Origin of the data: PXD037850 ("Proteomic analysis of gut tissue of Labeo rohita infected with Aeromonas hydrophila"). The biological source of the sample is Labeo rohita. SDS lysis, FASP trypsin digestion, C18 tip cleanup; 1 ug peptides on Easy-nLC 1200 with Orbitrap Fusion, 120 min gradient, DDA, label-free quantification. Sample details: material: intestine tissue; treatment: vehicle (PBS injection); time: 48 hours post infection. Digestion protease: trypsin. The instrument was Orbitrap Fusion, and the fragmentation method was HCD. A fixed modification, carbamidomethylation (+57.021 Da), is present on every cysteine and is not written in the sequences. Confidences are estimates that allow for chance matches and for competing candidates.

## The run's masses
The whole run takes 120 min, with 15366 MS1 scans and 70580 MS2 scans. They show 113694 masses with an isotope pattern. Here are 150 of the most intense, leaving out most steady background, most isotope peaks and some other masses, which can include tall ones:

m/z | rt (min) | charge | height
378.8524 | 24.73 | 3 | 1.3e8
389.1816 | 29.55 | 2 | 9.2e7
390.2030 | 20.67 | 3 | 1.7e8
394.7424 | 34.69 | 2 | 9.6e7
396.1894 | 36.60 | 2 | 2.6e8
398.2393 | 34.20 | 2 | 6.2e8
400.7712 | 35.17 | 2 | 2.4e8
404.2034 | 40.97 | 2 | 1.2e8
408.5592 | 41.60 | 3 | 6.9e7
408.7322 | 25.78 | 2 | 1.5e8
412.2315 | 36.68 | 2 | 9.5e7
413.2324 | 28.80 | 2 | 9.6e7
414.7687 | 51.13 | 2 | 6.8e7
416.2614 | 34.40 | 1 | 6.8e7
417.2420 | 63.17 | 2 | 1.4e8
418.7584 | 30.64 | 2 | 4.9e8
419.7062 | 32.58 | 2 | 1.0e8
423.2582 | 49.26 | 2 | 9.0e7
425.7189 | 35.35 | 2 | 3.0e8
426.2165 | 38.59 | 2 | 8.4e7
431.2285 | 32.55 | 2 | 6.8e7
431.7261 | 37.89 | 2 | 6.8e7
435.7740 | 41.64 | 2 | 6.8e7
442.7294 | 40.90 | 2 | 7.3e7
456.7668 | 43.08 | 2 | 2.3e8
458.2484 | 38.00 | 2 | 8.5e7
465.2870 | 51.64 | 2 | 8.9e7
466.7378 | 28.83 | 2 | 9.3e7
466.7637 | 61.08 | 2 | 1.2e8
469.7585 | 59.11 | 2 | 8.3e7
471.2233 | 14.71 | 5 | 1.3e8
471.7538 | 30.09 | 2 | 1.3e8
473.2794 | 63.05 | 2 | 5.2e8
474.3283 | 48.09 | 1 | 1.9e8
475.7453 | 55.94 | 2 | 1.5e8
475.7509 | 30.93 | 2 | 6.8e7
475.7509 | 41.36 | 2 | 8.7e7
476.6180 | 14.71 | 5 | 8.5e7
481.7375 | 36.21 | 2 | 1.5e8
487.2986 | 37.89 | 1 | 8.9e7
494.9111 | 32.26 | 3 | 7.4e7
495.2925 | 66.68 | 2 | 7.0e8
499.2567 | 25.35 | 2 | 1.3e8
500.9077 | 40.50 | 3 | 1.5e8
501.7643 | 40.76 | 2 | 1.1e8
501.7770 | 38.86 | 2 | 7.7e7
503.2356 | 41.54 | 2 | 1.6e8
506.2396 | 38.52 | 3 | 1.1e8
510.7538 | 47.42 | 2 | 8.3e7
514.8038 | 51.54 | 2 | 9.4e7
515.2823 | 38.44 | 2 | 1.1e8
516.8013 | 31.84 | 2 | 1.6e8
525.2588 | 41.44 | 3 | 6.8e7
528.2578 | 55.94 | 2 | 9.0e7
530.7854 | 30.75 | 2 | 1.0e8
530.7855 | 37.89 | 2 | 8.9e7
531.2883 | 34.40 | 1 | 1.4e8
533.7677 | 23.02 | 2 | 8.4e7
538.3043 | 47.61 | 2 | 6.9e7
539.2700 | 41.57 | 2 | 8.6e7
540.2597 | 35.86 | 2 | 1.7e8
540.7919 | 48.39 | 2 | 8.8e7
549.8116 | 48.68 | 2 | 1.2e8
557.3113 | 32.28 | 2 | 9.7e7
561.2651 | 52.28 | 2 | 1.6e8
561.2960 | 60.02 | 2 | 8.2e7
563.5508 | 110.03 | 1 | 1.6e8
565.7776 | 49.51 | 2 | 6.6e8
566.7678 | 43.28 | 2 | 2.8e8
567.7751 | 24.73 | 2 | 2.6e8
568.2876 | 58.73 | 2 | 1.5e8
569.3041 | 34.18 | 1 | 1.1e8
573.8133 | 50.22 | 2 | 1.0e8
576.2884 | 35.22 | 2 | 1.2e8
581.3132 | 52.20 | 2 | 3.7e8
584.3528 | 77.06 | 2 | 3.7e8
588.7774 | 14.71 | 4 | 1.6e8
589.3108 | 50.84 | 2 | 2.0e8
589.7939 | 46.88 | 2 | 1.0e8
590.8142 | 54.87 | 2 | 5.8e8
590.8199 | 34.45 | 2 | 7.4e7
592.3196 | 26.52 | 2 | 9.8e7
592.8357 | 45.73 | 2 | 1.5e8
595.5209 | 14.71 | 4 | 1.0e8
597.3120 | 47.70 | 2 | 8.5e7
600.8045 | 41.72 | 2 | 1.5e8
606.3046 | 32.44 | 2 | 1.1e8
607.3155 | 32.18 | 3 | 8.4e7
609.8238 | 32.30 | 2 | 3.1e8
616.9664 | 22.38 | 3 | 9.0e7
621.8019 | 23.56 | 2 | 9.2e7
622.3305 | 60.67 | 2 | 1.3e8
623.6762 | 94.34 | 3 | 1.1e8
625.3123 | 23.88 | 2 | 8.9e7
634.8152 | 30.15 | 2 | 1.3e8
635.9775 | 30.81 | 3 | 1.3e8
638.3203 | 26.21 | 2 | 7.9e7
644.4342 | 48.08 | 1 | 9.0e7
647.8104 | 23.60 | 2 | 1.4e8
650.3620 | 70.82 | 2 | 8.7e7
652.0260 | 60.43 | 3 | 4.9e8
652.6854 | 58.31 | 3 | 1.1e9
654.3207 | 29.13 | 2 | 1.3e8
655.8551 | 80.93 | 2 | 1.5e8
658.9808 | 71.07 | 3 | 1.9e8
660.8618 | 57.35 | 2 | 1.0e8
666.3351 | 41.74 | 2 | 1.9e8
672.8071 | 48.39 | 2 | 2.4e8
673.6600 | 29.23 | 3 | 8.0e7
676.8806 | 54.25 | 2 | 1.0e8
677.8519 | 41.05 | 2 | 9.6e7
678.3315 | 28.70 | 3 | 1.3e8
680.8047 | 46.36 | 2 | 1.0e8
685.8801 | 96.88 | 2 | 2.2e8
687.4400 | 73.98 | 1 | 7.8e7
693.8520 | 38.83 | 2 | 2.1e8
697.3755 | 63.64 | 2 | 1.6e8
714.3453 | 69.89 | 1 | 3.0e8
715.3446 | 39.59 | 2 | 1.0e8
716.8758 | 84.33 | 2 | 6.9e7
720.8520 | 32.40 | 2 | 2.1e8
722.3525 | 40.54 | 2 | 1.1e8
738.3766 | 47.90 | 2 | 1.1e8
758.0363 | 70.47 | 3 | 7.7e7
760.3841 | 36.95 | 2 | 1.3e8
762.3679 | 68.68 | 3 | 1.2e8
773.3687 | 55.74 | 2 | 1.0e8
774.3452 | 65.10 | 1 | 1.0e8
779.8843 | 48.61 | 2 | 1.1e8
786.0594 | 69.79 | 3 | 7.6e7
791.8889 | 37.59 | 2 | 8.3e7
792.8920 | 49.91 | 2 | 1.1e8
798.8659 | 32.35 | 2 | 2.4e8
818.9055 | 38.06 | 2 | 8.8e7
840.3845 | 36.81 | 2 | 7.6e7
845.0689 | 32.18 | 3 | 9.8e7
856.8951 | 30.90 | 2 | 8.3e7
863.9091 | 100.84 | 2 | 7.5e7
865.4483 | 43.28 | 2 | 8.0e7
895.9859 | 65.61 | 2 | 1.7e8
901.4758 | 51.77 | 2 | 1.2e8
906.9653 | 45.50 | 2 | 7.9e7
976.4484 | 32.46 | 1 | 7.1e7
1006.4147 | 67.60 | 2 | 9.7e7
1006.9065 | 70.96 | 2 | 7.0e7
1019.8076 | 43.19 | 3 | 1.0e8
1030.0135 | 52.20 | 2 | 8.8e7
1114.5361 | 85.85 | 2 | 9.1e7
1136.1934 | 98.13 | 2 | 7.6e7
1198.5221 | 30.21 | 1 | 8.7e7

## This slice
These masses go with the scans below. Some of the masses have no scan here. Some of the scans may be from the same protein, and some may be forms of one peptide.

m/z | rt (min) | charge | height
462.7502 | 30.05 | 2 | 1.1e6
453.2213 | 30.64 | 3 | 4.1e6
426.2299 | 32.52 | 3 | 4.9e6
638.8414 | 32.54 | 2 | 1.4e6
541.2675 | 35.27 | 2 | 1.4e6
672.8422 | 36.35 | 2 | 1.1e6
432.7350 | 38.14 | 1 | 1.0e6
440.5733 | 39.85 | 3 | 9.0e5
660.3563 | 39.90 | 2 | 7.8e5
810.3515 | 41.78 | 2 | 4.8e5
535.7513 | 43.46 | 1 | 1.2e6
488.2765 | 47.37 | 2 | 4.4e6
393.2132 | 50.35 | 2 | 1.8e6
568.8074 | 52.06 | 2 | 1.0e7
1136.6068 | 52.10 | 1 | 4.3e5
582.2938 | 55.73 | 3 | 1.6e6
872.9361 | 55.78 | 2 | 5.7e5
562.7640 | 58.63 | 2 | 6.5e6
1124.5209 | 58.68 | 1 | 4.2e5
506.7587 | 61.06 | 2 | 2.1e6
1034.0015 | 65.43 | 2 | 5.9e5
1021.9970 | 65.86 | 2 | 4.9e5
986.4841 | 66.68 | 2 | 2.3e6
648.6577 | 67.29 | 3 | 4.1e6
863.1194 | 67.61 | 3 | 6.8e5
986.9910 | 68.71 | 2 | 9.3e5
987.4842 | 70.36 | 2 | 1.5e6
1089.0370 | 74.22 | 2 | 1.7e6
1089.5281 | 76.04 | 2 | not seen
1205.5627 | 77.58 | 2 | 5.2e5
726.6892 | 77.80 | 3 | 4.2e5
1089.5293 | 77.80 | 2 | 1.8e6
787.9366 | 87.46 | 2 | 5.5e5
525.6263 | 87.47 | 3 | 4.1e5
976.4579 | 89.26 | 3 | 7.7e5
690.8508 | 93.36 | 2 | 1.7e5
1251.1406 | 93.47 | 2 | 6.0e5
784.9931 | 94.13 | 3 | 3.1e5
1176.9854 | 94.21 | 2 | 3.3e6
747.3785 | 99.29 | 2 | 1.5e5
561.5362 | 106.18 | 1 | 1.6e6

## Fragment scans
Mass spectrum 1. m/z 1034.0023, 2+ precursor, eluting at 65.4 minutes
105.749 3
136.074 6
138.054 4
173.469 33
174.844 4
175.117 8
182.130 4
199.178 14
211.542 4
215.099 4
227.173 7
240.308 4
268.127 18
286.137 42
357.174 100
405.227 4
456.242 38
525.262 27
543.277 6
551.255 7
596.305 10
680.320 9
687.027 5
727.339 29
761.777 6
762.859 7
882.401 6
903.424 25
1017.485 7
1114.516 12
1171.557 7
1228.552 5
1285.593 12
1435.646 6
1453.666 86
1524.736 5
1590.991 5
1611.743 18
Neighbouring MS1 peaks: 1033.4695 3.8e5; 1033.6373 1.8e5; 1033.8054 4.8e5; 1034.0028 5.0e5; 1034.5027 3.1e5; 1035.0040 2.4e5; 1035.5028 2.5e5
Matched peaks: y1 (175.117); y3 (405.227); y9 (903.424); y10 (1017.485); y11 (1114.516); y12 (1171.557); y13 (1228.552); y14 (1285.593); y16 (1453.666); y16^2 (727.339); y17 (1524.736); y17^2 (762.859); y18 (1611.743); b2 (215.099); b3 (286.137); b4 (357.174); b5 (456.242); b6 (543.277); y16-H2O (1435.646); b3-H2O (268.127); b6-H2O (525.262); b7-H2O (596.305)
Call: [Acetyl]-ATAAVSAPAGGGPNPGSGAEMVR
Certainty: very strong

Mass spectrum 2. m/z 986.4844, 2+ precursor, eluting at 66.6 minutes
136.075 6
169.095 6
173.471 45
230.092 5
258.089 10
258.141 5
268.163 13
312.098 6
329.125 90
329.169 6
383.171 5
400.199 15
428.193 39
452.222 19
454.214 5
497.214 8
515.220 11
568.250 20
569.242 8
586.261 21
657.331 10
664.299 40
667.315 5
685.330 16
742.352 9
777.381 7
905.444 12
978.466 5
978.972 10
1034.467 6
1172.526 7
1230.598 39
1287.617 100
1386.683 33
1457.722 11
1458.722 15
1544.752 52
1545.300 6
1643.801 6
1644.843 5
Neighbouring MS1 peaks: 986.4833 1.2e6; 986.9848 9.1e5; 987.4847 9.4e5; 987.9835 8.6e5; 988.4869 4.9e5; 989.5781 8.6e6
Matched peaks: y3 (452.222); y5 (664.299); y6 (777.381); y7 (905.444); y8 (1034.467); y10 (1230.598); y11 (1287.617); y12 (1386.683); y13 (1457.722); y14 (1544.752); y15 (1643.801); b2 (258.089); b3 (329.125); b4 (428.193); b5 (515.220); b6 (586.261); b7 (685.330); b8 (742.352); b5-H2O (497.214); b6-H2O (568.250); b7-H2O (667.315); a2 (230.092); a4 (400.199); a7 (657.331); int(PA) (169.095); int(AVS) (258.141); int(PAV) (268.163); imm Y (136.075); y13+i (1458.722)
Call: CPAVSAVGPVEQLPDYNR
Certainty: very strong

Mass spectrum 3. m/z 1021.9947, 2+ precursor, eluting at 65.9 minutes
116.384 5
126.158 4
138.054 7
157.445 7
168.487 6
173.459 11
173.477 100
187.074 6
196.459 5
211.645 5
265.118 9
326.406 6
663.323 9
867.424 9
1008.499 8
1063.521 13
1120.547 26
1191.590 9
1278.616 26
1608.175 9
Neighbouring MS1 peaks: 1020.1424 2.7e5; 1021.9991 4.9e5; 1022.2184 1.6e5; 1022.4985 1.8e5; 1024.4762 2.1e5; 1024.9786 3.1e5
Matched peaks: y6 (663.323); y8 (867.424); y10 (1063.521); y11 (1120.547); y12 (1191.590); y13 (1278.616); b2 (265.118)
Call: TYICQVSAGPVGFSEAQTK
Certainty: strong

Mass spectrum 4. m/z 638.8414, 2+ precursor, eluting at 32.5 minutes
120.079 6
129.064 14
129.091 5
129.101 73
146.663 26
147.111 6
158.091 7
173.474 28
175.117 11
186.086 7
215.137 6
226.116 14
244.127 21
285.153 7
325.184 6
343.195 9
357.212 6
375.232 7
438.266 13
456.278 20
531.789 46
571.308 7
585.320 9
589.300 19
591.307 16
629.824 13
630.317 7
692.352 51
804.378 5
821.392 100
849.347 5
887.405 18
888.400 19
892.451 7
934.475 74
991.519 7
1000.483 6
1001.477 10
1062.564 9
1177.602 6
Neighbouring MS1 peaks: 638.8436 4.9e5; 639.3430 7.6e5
Matched peaks: y1 (175.117); y3 (375.232); y5 (591.307); y6 (692.352); y7 (821.392); y8 (934.475); y9 (1062.564); y9^2 (531.789); y10 (1177.602); y10^2 (589.300); b3 (343.195); b4 (456.278); b5 (585.320); y1-NH3 (158.091); b3-H2O (325.184); b4-H2O (438.266); p-H2O^2 (629.824); p-NH3^2 (630.317); int(DK) (244.127); int(DKL) (357.212)
Call: VDKLETSESLR
Certainty: very strong

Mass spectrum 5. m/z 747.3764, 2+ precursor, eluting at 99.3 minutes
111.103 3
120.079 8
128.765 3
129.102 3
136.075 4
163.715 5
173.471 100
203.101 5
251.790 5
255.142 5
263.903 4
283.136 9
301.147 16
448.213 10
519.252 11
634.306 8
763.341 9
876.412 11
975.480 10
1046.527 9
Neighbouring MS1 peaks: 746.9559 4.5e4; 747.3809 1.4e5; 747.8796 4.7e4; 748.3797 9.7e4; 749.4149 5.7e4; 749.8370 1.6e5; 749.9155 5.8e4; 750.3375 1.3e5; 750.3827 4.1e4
Matched peaks: y6 (634.306); y7 (763.341); y8 (876.412); y9 (975.480); y10 (1046.527); b3 (301.147); b4 (448.213); b5 (519.252); y1-H2O (129.102); b3-H2O (283.136); imm F (120.079)
Call: [Carbamyl]-GSIFAVLESEEAAK
Certainty: weak

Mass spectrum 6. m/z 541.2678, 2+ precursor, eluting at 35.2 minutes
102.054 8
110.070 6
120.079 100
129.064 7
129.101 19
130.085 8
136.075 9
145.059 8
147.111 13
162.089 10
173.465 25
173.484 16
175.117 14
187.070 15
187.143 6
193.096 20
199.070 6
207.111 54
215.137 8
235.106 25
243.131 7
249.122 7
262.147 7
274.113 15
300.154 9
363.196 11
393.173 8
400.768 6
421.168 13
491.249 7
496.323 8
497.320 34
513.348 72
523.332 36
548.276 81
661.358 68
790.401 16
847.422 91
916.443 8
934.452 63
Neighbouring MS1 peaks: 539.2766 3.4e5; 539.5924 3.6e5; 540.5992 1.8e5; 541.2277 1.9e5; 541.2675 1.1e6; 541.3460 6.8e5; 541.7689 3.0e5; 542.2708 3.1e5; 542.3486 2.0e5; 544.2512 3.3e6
Matched peaks: y1 (175.117); y2 (262.147); y3 (363.196); y4 (491.249); y5 (548.276); y6 (661.358); y7 (790.401); y8 (847.422); y9 (934.452); b2 (235.106); b4 (421.168); y9-H2O (916.443); b3-H2O (274.113); a2 (207.111); a4 (393.173); int(SG) (145.059); int(GE) (187.070); int(EL-CO) (215.137); int(EL) (243.131); int(GEL) (300.154); imm E (102.054); imm F (120.079)
Call: FSGELGQTSR
Certainty: very strong

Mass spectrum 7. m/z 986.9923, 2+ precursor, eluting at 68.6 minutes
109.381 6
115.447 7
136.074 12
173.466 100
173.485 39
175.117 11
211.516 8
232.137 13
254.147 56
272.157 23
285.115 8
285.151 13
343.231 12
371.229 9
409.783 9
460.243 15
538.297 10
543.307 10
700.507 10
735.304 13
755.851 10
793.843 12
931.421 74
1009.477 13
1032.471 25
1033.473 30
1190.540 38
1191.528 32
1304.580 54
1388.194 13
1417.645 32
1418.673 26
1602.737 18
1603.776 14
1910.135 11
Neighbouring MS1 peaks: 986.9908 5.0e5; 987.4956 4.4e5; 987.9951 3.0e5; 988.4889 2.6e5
Matched peaks: y1 (175.117); y2 (232.137); y4 (460.243); y6 (735.304); y8 (931.421); y9 (1032.471); y11 (1190.540); y12 (1304.580); y13 (1417.645); y15 (1602.737); b3 (272.157); b4 (371.229); b3-H2O (254.147); b6-H2O (538.297); a4 (343.231); int(VGQ) (285.151); y9+i (1033.473)
Call: ASLVGQLNGTTPVCDDIGR
Certainty: very strong

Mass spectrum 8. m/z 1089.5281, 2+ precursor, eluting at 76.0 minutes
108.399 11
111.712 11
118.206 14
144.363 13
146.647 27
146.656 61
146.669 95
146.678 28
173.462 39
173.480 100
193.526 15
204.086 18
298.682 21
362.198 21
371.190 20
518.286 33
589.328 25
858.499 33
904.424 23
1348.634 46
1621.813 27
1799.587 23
Matched peaks: y3 (362.198); y5 (518.286); y6 (589.328); y9 (858.499); y13 (1348.634); y17^2 (904.424); b4 (371.190)
Call: AGLEWSSVCTNN[Deamidated]GLVAGVQSK
Certainty: moderate
Alternative assignments: AGLEWSSVCTN[Deamidated]NGLVAGVQSK (very weak)
Localization is not certain.

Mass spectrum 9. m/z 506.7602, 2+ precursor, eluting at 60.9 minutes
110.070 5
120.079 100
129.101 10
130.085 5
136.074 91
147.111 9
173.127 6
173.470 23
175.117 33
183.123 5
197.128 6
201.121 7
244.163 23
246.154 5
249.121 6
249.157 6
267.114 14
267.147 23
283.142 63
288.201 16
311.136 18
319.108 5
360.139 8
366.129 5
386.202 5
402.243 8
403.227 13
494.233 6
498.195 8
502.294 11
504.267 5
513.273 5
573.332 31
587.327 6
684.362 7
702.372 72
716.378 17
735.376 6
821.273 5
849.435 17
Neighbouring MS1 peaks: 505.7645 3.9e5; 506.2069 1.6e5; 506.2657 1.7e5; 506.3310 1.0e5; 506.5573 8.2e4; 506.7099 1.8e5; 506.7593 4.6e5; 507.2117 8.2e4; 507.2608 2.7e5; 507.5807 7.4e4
Matched peaks: y1 (175.117); y3 (403.227); y4 (502.294); y5 (573.332); y6 (702.372); y7 (849.435); b2 (311.136); y3-NH3 (386.202); y6-H2O (684.362); a2 (283.142); imm F (120.079); imm Y (136.074)
Call: YFEAVLDR
Certainty: very strong

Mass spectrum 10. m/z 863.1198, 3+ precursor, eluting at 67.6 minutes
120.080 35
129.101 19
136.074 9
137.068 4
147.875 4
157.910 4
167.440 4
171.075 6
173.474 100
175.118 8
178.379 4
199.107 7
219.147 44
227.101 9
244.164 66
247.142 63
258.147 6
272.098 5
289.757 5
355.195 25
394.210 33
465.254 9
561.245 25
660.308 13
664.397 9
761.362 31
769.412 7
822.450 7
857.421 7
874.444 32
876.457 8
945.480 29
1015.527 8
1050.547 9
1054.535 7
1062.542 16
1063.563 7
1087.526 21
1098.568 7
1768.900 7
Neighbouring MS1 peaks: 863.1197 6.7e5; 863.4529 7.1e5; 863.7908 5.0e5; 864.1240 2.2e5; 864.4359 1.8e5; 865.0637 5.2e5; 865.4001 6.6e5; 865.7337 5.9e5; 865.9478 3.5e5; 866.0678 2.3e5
Matched peaks: y2 (244.164); y5 (561.245); y6 (660.308); y7 (761.362); y8 (874.444); y9 (945.480); y17 (1768.900); b2 (247.142); b3 (394.210); y1-H2O (129.101); y8-NH3 (857.421); a2 (219.147); int(PE-CO) (199.107); int(PE) (227.101); int(PEK) (355.195); int(PEKPVI) (664.397); imm F (120.080)
Call: VFFAPEKPVITGNNQAITVSDDPK
Certainty: strong

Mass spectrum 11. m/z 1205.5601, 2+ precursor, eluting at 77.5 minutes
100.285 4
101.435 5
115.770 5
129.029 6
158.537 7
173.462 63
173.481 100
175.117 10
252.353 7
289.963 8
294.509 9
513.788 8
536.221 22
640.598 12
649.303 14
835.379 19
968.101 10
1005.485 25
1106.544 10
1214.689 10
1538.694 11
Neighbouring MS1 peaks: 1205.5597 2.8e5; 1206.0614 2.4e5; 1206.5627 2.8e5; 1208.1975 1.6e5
Matched peaks: y1 (175.117); y5 (536.221); y6 (649.303); y7 (835.379); y9 (1005.485)
Call: IASEETNQATCTVGLWIGCGSR
Certainty: weak

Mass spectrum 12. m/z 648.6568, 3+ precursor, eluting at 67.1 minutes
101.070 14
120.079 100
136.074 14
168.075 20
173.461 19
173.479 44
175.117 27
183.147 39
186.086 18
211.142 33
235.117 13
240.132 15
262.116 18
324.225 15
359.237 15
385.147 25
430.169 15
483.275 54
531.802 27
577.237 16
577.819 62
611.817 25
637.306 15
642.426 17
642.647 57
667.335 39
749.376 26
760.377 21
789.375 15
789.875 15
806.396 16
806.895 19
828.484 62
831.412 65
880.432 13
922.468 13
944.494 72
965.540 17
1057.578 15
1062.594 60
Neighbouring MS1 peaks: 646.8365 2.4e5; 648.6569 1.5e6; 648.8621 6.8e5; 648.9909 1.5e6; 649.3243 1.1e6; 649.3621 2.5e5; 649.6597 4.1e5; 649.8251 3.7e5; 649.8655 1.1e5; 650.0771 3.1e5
Matched peaks: y1 (175.117); y3 (359.237); y6 (642.426); y8 (828.484); y9 (965.540); y9^2 (483.275); y10 (1062.594); y10^2 (531.802); y11^2 (611.817); y13^2 (749.376); y14^2 (806.396); b2 (186.086); y12-NH3^2 (667.335); b2-H2O (168.075); b4-NH3 (430.169); b5-NH3 (577.237); a1 (101.070); p-H2O^3 (642.647); int(PH) (235.117); int(FN) (262.116); imm F (120.079); y14^2+i (806.895)
Call: QGFNFQCPHGEALVAIR
Certainty: very strong
Likely interfering peptide: AAPLLAEDEVLR, charge 2, m/z 648.86; its peaks: b3 (240.132); y6 (760.377); y7 (831.412); y8 (944.494); y9 (1057.578)

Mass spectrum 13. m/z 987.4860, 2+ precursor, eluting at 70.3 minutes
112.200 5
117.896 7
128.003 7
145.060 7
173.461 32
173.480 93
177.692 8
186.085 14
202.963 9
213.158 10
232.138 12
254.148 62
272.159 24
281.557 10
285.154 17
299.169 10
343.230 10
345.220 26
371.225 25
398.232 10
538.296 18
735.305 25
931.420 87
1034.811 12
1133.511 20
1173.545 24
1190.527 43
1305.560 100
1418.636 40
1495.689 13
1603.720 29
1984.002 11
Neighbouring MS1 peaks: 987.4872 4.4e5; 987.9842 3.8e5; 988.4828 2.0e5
Against scan 7, this peptide measures about 0.99 Da heavier. Recurring here: scan 7's b3, b4, y2, y6, y8 and y11. Moved by the same mass: that scan's y12 to 1305.560, y13 to 1418.636, y15 to 1603.720.
Matched peaks: y2 (232.138); y3 (345.220); y6 (735.305); y8 (931.420); y10 (1133.511); y11 (1190.527); y12 (1305.560); y13 (1418.636); y15 (1603.720); b3 (272.159); b4 (371.225); b3-H2O (254.148); b6-H2O (538.296); a4 (343.230); int(GQ) (186.085); int(LV) (213.158); int(VGQ) (285.154); int(GQL) (299.169); int(LVGQ) (398.232)
Call: ASLVGQLN[Deamidated]GTTPVCDDIGR
Certainty: very strong

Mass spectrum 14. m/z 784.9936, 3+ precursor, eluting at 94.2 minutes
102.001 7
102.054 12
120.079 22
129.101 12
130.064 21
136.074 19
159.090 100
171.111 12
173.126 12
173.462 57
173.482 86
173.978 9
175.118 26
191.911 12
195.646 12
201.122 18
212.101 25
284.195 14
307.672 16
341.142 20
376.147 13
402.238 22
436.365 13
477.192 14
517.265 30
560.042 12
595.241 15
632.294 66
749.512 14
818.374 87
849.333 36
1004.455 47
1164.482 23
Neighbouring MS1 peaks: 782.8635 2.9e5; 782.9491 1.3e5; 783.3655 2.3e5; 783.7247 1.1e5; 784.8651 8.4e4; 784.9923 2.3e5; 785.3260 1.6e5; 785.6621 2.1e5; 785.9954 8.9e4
Matched peaks: y1 (175.118); y3 (402.238); y4 (517.265); y5 (632.294); y6 (818.374); y7 (1004.455); y8 (1164.482); b4 (477.192); b7 (849.333); a2 (171.111); int(PN) (212.101); int(EPN) (341.142); int(PYD) (376.147); imm E (102.054); imm Y (136.074); imm W (159.090)
Call: TPYDWGEPNECWWDDINR
Certainty: very strong

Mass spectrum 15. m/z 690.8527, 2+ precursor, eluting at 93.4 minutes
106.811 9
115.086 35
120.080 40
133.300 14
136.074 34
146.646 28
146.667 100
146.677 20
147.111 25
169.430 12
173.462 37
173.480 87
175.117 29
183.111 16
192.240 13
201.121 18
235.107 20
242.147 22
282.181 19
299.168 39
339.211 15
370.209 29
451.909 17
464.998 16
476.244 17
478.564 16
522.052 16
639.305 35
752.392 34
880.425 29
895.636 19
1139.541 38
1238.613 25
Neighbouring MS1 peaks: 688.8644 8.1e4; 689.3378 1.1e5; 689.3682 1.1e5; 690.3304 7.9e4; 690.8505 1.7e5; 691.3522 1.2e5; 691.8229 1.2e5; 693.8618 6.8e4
Matched peaks: y1 (175.117); y4 (476.244); y5 (639.305); y6 (752.392); y10 (1139.541); y11 (1238.613); b2 (242.147); b3 (299.168); b4 (370.209); a1 (115.086); imm Y (136.074)
Call: [Carbamyl]-VVGAMQLYSVDR
Certainty: strong

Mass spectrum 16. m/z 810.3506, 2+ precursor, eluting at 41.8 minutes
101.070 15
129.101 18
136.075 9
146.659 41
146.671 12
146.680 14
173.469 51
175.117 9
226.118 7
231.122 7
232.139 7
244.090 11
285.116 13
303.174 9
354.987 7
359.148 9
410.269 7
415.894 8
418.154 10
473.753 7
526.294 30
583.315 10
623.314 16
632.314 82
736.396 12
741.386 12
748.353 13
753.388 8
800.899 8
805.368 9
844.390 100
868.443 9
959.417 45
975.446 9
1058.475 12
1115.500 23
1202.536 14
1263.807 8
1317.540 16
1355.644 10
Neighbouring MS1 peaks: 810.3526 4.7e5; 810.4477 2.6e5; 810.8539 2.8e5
Matched peaks: y1 (175.117); y2 (232.139); y3 (303.174); y6 (632.314); y8 (844.390); y9 (959.417); y10 (1058.475); y11 (1115.500); y12 (1202.536); b4 (418.154); b3-H2O (285.116); int(QD) (244.090); imm Q (101.070)
Call: SSQDSGVDPDPTMAGR
Certainty: very strong

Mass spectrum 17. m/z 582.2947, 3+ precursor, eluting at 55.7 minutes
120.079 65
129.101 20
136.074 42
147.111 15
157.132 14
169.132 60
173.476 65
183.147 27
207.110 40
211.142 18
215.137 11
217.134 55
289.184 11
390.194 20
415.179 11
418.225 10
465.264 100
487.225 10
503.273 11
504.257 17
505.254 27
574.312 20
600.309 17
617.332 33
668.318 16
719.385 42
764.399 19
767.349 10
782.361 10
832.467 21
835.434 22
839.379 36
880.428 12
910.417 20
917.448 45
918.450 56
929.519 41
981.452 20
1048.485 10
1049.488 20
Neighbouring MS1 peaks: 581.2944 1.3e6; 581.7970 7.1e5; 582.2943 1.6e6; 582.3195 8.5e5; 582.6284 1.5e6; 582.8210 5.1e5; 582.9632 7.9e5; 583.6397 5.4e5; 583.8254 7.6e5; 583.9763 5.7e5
Matched peaks: y1 (147.111); y3 (289.184); y4 (418.225); y5 (505.254); y6 (668.318); y7 (782.361); y8 (839.379); y9 (910.417); y10 (981.452); b5 (617.332); b6 (764.399); b7 (835.434); y1-H2O (129.101); b4-NH3 (487.225); b5-NH3 (600.309); imm F (120.079); imm Y (136.074)
Call: KFNNLFAAGNYSEAAK
Certainty: very strong
Likely interfering peptide: LMDDIAINEK, charge 2, m/z 581.29; its peaks: y3 (390.194); y4 (503.273); y5 (574.312); y8 (917.448); y9 (1048.485)

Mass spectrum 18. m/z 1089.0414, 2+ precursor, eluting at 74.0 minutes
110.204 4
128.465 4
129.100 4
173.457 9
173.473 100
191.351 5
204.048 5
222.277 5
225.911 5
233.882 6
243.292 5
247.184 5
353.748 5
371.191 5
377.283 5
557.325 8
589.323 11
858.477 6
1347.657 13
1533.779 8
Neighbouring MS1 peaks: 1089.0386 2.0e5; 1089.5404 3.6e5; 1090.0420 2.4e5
Matched peaks: y6 (589.323); y13 (1347.657); y15 (1533.779); b4 (371.191)
Call: AGLEWSSVCTNNGLVAGVQSK
Certainty: weak

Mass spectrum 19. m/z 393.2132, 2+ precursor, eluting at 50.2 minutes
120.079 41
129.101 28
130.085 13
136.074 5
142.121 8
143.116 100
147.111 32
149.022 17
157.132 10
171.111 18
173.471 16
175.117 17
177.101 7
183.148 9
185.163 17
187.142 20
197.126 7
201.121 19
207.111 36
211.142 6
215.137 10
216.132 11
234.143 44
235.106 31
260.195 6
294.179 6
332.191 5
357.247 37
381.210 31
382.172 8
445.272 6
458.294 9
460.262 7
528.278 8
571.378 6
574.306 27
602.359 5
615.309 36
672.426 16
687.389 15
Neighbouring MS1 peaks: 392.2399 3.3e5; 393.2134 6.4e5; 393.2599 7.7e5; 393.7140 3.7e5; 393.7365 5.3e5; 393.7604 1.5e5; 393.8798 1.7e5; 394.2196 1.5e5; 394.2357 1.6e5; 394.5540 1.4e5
Matched peaks: y1 (147.111); y2 (234.143); y3 (381.210); y4 (528.278); y5 (615.309); b2 (171.111); y1-H2O (129.101); y1-NH3 (130.085); y2-H2O (216.132); a2 (143.116); int(SF-CO) (207.111); int(SF) (235.106); int(SFF) (382.172); imm F (120.079)
Call: AVSFFSK
Certainty: very strong

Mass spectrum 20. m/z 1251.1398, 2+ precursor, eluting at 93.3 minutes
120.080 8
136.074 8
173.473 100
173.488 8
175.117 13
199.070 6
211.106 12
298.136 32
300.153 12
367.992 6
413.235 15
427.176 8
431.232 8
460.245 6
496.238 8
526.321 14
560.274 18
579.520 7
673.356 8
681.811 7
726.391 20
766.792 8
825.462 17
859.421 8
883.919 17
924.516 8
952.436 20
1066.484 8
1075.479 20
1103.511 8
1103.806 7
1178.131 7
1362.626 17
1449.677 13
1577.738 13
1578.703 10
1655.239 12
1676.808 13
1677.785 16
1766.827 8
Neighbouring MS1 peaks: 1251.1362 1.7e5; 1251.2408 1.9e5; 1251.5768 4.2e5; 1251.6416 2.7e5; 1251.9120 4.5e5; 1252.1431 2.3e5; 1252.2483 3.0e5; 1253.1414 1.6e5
Matched peaks: y1 (175.117); y3 (431.232); y4 (560.274); y5 (673.356); y7 (859.421); y9 (1075.479); y12 (1362.626); y12^2 (681.811); y13 (1449.677); y14 (1577.738); y15 (1676.808); b3 (300.153); b4 (413.235); b5 (526.321); b7 (726.391); b8 (825.462); b9 (924.516)
Call: AVELLAEVVQSSSLSEADIEQQR
Certainty: very strong

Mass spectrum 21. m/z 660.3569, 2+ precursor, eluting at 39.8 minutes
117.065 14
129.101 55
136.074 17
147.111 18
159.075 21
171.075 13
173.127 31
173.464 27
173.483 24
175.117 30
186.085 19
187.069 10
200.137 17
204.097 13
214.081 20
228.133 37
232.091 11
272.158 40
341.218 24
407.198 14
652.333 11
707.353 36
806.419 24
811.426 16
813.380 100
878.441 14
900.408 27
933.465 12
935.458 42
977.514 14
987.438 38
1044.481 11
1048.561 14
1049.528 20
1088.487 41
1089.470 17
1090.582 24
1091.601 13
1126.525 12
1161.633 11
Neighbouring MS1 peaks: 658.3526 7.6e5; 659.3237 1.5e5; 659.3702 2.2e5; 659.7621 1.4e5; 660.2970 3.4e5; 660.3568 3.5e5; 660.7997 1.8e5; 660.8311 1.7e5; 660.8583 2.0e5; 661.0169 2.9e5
Matched peaks: y1 (147.111); y6 (707.353); y7 (806.419); y8 (935.458); y10 (1161.633); b2 (159.075); b3 (272.158); y1-H2O (129.101)
Call: TGLLEVSEDKTK
Certainty: very strong

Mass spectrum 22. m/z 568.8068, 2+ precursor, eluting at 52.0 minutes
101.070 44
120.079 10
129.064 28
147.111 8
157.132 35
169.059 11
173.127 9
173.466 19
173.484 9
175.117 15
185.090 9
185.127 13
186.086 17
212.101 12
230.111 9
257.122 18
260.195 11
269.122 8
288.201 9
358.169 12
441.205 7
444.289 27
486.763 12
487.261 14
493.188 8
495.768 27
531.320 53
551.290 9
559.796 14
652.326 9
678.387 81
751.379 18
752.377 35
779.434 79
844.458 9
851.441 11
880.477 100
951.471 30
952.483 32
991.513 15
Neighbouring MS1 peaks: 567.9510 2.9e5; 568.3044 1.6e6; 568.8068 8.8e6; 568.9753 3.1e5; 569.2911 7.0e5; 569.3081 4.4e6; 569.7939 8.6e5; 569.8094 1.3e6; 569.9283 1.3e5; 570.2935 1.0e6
Matched peaks: y1 (175.117); y2 (288.201); y4 (444.289); y5 (531.320); y6 (678.387); y7 (779.434); y8 (880.477); b2 (129.064); b3 (257.122); b4 (358.169); y9-NH3 (991.513); y9-H2O^2 (495.768); b5-H2O (441.205); a2 (101.070); p-H2O^2 (559.796); int(QT-H2O) (212.101); int(QT) (230.111); imm F (120.079)
Call: GAQTTFSGVLR
Certainty: very strong

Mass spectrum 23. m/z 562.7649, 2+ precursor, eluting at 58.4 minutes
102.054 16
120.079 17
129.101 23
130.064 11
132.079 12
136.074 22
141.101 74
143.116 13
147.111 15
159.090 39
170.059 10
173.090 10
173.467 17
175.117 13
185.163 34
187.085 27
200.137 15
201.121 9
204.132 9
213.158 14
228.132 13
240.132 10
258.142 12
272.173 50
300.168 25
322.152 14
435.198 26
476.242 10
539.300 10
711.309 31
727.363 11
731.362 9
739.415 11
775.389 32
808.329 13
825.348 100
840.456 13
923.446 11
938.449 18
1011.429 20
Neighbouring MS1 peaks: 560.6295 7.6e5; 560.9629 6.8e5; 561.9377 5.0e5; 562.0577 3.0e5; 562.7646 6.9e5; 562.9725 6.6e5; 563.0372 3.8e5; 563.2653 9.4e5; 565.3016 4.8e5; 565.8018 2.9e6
Matched peaks: y1 (147.111); y3 (435.198); y5 (711.309); y6 (825.348); y7 (1011.429); b2 (300.168); y1-H2O (129.101); y2-NH3 (258.142); y6-NH3 (808.329); a2 (272.173); imm E (102.054); imm F (120.079); imm W (159.090)
Call: LWNFECQK
Certainty: very strong

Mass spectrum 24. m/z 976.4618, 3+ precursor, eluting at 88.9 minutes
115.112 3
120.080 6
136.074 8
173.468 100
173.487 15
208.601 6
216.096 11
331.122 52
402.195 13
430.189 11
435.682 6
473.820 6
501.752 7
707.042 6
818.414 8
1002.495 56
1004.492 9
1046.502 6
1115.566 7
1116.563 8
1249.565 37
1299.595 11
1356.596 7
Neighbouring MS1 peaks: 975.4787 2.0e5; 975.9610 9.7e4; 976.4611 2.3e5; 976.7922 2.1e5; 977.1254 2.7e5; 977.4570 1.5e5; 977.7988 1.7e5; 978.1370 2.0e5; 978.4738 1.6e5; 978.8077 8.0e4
Matched peaks: y6 (818.414); y8 (1002.495); y8^2 (501.752); y9 (1115.566); y20^2 (1249.565); b2 (216.096); b3 (331.122); b4 (430.189); a4 (402.195); imm F (120.080); imm Y (136.074); y9+i (1116.563)
Call: TNDVPEYYREEGEMVIPSYGYFIR
Certainty: strong

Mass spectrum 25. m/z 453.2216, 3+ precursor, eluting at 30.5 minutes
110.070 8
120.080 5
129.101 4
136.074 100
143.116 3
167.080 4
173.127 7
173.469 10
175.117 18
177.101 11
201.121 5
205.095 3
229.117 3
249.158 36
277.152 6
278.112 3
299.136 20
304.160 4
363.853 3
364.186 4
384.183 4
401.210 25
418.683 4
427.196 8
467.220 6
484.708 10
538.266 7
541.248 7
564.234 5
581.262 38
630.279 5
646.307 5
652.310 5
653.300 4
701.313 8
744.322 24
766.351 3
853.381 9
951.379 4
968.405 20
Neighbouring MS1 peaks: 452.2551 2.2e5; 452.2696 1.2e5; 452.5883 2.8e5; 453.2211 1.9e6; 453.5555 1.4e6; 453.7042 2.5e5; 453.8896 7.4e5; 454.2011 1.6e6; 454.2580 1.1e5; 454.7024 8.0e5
Matched peaks: y1 (175.117); y2 (304.160); y3 (401.210); y4 (538.266); y5 (652.310); y6 (766.351); y7 (853.381); y7^2 (427.196); y8 (968.405); y8^2 (484.708); y9^2 (541.248); b2 (277.152); y3-NH3 (384.183); y7-NH3^2 (418.683); y8-NH3 (951.379); a2 (249.158); int(ID-CO) (201.121); int(ID) (229.117); imm H (110.070); imm Y (136.074)
Call: IYIDSNNHPER
Certainty: very strong

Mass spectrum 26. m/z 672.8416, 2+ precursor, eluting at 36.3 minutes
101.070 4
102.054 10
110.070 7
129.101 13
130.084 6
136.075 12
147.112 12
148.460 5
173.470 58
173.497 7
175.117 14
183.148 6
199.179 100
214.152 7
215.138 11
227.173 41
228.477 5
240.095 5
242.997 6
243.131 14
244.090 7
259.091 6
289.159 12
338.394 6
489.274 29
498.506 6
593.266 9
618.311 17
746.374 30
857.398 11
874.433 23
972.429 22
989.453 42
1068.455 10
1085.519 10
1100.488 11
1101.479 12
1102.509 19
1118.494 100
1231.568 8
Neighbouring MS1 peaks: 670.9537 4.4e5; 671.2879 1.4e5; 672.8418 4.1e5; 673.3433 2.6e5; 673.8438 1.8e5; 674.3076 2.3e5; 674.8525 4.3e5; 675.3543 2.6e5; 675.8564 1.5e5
Matched peaks: y1 (175.117); y2 (289.159); y4 (489.274); y5 (618.311); y6 (746.374); y7 (874.433); y8 (989.453); y9 (1118.494); y10 (1231.568); b2 (227.173); y7-NH3 (857.398); y8-NH3 (972.429); y9-H2O (1100.488); y9-NH3 (1101.479); a2 (199.179); int(IE-CO) (215.138); int(IE) (243.131); int(DQ) (244.090); imm Q (101.070); imm E (102.054)
Call: IIEDQQESINR
Certainty: very strong

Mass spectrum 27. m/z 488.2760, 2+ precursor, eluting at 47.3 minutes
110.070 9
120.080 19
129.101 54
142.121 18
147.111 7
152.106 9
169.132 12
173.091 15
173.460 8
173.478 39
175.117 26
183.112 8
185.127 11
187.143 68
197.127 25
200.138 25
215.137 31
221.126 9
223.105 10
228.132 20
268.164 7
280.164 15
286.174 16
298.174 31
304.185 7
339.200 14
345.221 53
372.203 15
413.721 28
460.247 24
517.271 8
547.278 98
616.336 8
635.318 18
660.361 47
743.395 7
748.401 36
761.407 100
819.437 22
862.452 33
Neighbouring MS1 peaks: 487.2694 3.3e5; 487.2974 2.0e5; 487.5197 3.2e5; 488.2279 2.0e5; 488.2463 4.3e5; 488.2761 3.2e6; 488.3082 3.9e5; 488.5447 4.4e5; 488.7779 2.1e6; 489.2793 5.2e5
Matched peaks: y1 (175.117); y3 (345.221); y4 (460.247); y5 (547.278); y6 (660.361); y7 (761.407); y8 (862.452); b2 (215.137); y7-H2O (743.395); y7-H2O^2 (372.203); b2-H2O (197.127); b3-H2O (298.174); a2 (187.143)
Call: LTTLSN[Deamidated]GLR
Certainty: very strong

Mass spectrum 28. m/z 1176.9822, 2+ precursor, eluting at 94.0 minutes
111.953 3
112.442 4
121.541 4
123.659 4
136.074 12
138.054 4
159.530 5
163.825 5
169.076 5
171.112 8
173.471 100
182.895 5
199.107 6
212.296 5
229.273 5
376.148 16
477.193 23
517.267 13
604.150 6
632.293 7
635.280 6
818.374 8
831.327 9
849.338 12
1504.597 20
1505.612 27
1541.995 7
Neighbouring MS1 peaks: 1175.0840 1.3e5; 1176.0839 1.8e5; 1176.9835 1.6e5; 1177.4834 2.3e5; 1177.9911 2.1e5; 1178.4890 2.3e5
Same neutral mass as scan 14, in a different charge state and at about the same time. Recurring here: that scan's b4, b7, y4, y5 and y6.
Matched peaks: y4 (517.267); y5 (632.293); y6 (818.374); y11 (1504.597); b2 (199.107); b4 (477.193); b7 (849.338); b7-H2O (831.327); a2 (171.112); int(PYD) (376.148); imm Y (136.074); y11+i (1505.612)
Call: TPYDWGEPNECWWDDINR
Certainty: strong

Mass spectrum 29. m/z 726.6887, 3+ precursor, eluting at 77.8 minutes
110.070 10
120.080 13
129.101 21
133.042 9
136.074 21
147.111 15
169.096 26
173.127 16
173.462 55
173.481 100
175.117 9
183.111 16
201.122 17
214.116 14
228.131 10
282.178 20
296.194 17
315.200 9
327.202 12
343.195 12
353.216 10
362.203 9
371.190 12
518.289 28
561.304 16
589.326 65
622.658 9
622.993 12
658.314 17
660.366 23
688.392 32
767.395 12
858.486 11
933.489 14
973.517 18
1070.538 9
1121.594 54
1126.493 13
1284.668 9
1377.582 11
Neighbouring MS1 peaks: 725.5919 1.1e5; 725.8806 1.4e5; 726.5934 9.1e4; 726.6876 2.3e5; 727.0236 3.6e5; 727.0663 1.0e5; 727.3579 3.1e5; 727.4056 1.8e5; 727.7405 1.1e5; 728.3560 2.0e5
Matched peaks: y1 (147.111); y3 (362.203); y5 (518.289); y6 (589.326); y7 (688.392); y10 (973.517); b4 (371.190); y1-H2O (129.101); y11-NH3 (1070.538); a4 (343.195); int(VAG) (228.131); int(VAGV) (327.202); imm C(cam) (133.042)
Call: AGLEWSSVCTNN[Deamidated]GLVAGVQSK
Certainty: strong

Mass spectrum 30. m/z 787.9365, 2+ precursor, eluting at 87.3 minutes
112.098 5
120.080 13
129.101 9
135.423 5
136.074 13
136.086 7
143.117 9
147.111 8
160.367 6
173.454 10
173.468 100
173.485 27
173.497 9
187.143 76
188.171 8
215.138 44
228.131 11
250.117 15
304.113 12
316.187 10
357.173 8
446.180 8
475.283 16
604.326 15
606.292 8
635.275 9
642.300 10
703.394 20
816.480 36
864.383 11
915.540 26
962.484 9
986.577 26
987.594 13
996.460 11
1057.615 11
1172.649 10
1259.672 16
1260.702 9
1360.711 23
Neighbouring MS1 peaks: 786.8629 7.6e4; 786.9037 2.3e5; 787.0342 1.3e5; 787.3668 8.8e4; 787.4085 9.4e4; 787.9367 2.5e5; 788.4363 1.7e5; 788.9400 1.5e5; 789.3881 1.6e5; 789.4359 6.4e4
Matched peaks: y1 (147.111); y4 (475.283); y5 (604.326); y6 (703.394); y7 (816.480); y8 (915.540); y9 (986.577); y10 (1057.615); y11 (1172.649); y12 (1259.672); y13 (1360.711); b2 (215.138); b3 (316.187); y1-H2O (129.101); b7-H2O (642.300); a2 (187.143); int(TSD) (304.113); int(DAAV) (357.173)
Call: TLTSDAAVIVESLQK
Certainty: very strong

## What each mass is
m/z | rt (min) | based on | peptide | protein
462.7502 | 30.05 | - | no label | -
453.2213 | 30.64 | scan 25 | IYIDSNNHPER | Clathrin heavy chain (A0A498LJQ6)
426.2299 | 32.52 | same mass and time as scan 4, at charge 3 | VDKLETSESLR | Clathrin heavy chain (A0A498LJQ6)
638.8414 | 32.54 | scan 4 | VDKLETSESLR | Clathrin heavy chain (A0A498LJQ6)
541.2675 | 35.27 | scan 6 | FSGELGQTSR | Lupus La (A0A498NSJ3)
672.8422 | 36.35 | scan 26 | IIEDQQESINR | Lupus La (A0A498NSJ3)
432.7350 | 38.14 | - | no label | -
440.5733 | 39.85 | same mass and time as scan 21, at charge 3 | TGLLEVSEDKTK | Lupus La (A0A498NSJ3)
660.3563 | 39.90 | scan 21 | TGLLEVSEDKTK | Lupus La (A0A498NSJ3)
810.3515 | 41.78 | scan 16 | SSQDSGVDPDPTMAGR | Basal cell adhesion molecule-like isoform X2 (A0A498LRE4)
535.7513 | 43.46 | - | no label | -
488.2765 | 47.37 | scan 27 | LTTLSN[Deamidated]GLR | Cytochrome b-c1 complex subunit mitochondrial (A0A498MT42)
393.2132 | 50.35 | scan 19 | AVSFFSK | Clathrin heavy chain (A0A498LJQ6)
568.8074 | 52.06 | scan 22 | GAQTTFSGVLR | Dermatopontin (A0ABQ8ML37)
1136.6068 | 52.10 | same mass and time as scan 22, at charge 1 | GAQTTFSGVLR | Dermatopontin (A0ABQ8ML37)
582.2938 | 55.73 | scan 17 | KFNNLFAAGNYSEAAK | Clathrin heavy chain (A0A498LJQ6)
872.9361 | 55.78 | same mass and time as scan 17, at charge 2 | KFNNLFAAGNYSEAAK | Clathrin heavy chain (A0A498LJQ6)
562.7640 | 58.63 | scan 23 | LWNFECQK | Dermatopontin (A0ABQ8ML37)
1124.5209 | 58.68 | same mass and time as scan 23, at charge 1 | LWNFECQK | Dermatopontin (A0ABQ8ML37)
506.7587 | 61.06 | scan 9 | YFEAVLDR | Dermatopontin (A0ABQ8ML37)
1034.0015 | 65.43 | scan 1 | [Acetyl]-ATAAVSAPAGGGPNPGSGAEMVR | Mitogen-activated protein kinase (A0A498LFW3)
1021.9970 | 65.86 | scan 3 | TYICQVSAGPVGFSEAQTK | Basal cell adhesion molecule-like isoform X2 (A0A498LRE4)
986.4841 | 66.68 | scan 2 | CPAVSAVGPVEQLPDYNR | Cytochrome b-c1 complex subunit mitochondrial (A0A498MT42)
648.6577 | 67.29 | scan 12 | QGFNFQCPHGEALVAIR | Dermatopontin (A0ABQ8ML37)
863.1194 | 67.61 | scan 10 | VFFAPEKPVITGNNQAITVSDDPK | Basal cell adhesion molecule-like isoform X2 (A0A498LRE4)
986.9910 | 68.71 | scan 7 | ASLVGQLNGTTPVCDDIGR | Cytochrome b-c1 complex subunit mitochondrial (A0A498MT42)
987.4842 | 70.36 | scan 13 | ASLVGQLN[Deamidated]GTTPVCDDIGR | Cytochrome b-c1 complex subunit mitochondrial (A0A498MT42)
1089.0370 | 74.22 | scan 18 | AGLEWSSVCTNNGLVAGVQSK (uncertain) | Dermatopontin (A0ABQ8ML37), if the peptide is right
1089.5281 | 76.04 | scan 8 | AGLEWSSVCTNN[Deamidated]GLVAGVQSK (site uncertain) | Dermatopontin (A0ABQ8ML37)
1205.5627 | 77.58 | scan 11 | IASEETNQATCTVGLWIGCGSR (uncertain) | Cytochrome b-c1 complex subunit mitochondrial (A0A498MT42), if the peptide is right
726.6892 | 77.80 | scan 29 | AGLEWSSVCTNN[Deamidated]GLVAGVQSK | Dermatopontin (A0ABQ8ML37)
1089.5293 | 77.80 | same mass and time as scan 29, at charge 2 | AGLEWSSVCTNN[Deamidated]GLVAGVQSK | Dermatopontin (A0ABQ8ML37)
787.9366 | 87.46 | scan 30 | TLTSDAAVIVESLQK | Lupus La (A0A498NSJ3)
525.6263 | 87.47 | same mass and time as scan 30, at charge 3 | TLTSDAAVIVESLQK | Lupus La (A0A498NSJ3)
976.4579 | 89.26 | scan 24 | TNDVPEYYREEGEMVIPSYGYFIR | Dermatopontin (A0ABQ8ML37)
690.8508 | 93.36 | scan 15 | [Carbamyl]-VVGAMQLYSVDR | Clathrin heavy chain (A0A498LJQ6)
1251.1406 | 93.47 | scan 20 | AVELLAEVVQSSSLSEADIEQQR | Cytochrome b-c1 complex subunit mitochondrial (A0A498MT42)
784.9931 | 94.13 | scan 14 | TPYDWGEPNECWWDDINR | Dermatopontin (A0ABQ8ML37)
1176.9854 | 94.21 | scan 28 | TPYDWGEPNECWWDDINR | Dermatopontin (A0ABQ8ML37)
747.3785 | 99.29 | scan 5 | [Carbamyl]-GSIFAVLESEEAAK (only a guess) | Lupus La (A0A498NSJ3), if the peptide is right
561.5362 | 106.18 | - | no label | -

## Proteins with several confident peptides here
- Scans 2, 7, 13, 20 and 27: 4 peptides of Cytochrome b-c1 complex subunit mitochondrial (ROHU_021882, A0A498MT42). These scans cover residues 48-56, 141-163, 336-354 and 392-409 of its 419 residues. Scan 11 may belong here too.
- Scans 3, 10 and 16: 3 peptides of Basal cell adhesion molecule-like isoform X2 (ROHU_030831, A0A498LRE4). These scans cover residues 70-85, 106-124 and 127-150 of its 561 residues.
- Scans 4, 15, 17, 19 and 25: 5 peptides of Clathrin heavy chain (ROHU_012175, A0A498LJQ6). These scans cover residues 186-197, 376-391, 891-901, 1408-1414 and 1583-1593 of its 1652 residues.
- Scans 6, 21, 26 and 30: 4 peptides of Lupus La (ROHU_003955, A0A498NSJ3). These scans cover residues 57-71, 74-85, 232-241 and 314-324 of its 400 residues. Scan 5 may belong here too.
- Scans 8, 9, 12, 14, 22, 23, 24, 28 and 29: 7 peptides of Dermatopontin (H4Q32_012120, A0ABQ8ML37). These scans cover residues 39-55, 67-121 and 141-175 of its 196 residues. Scan 18 may belong here too.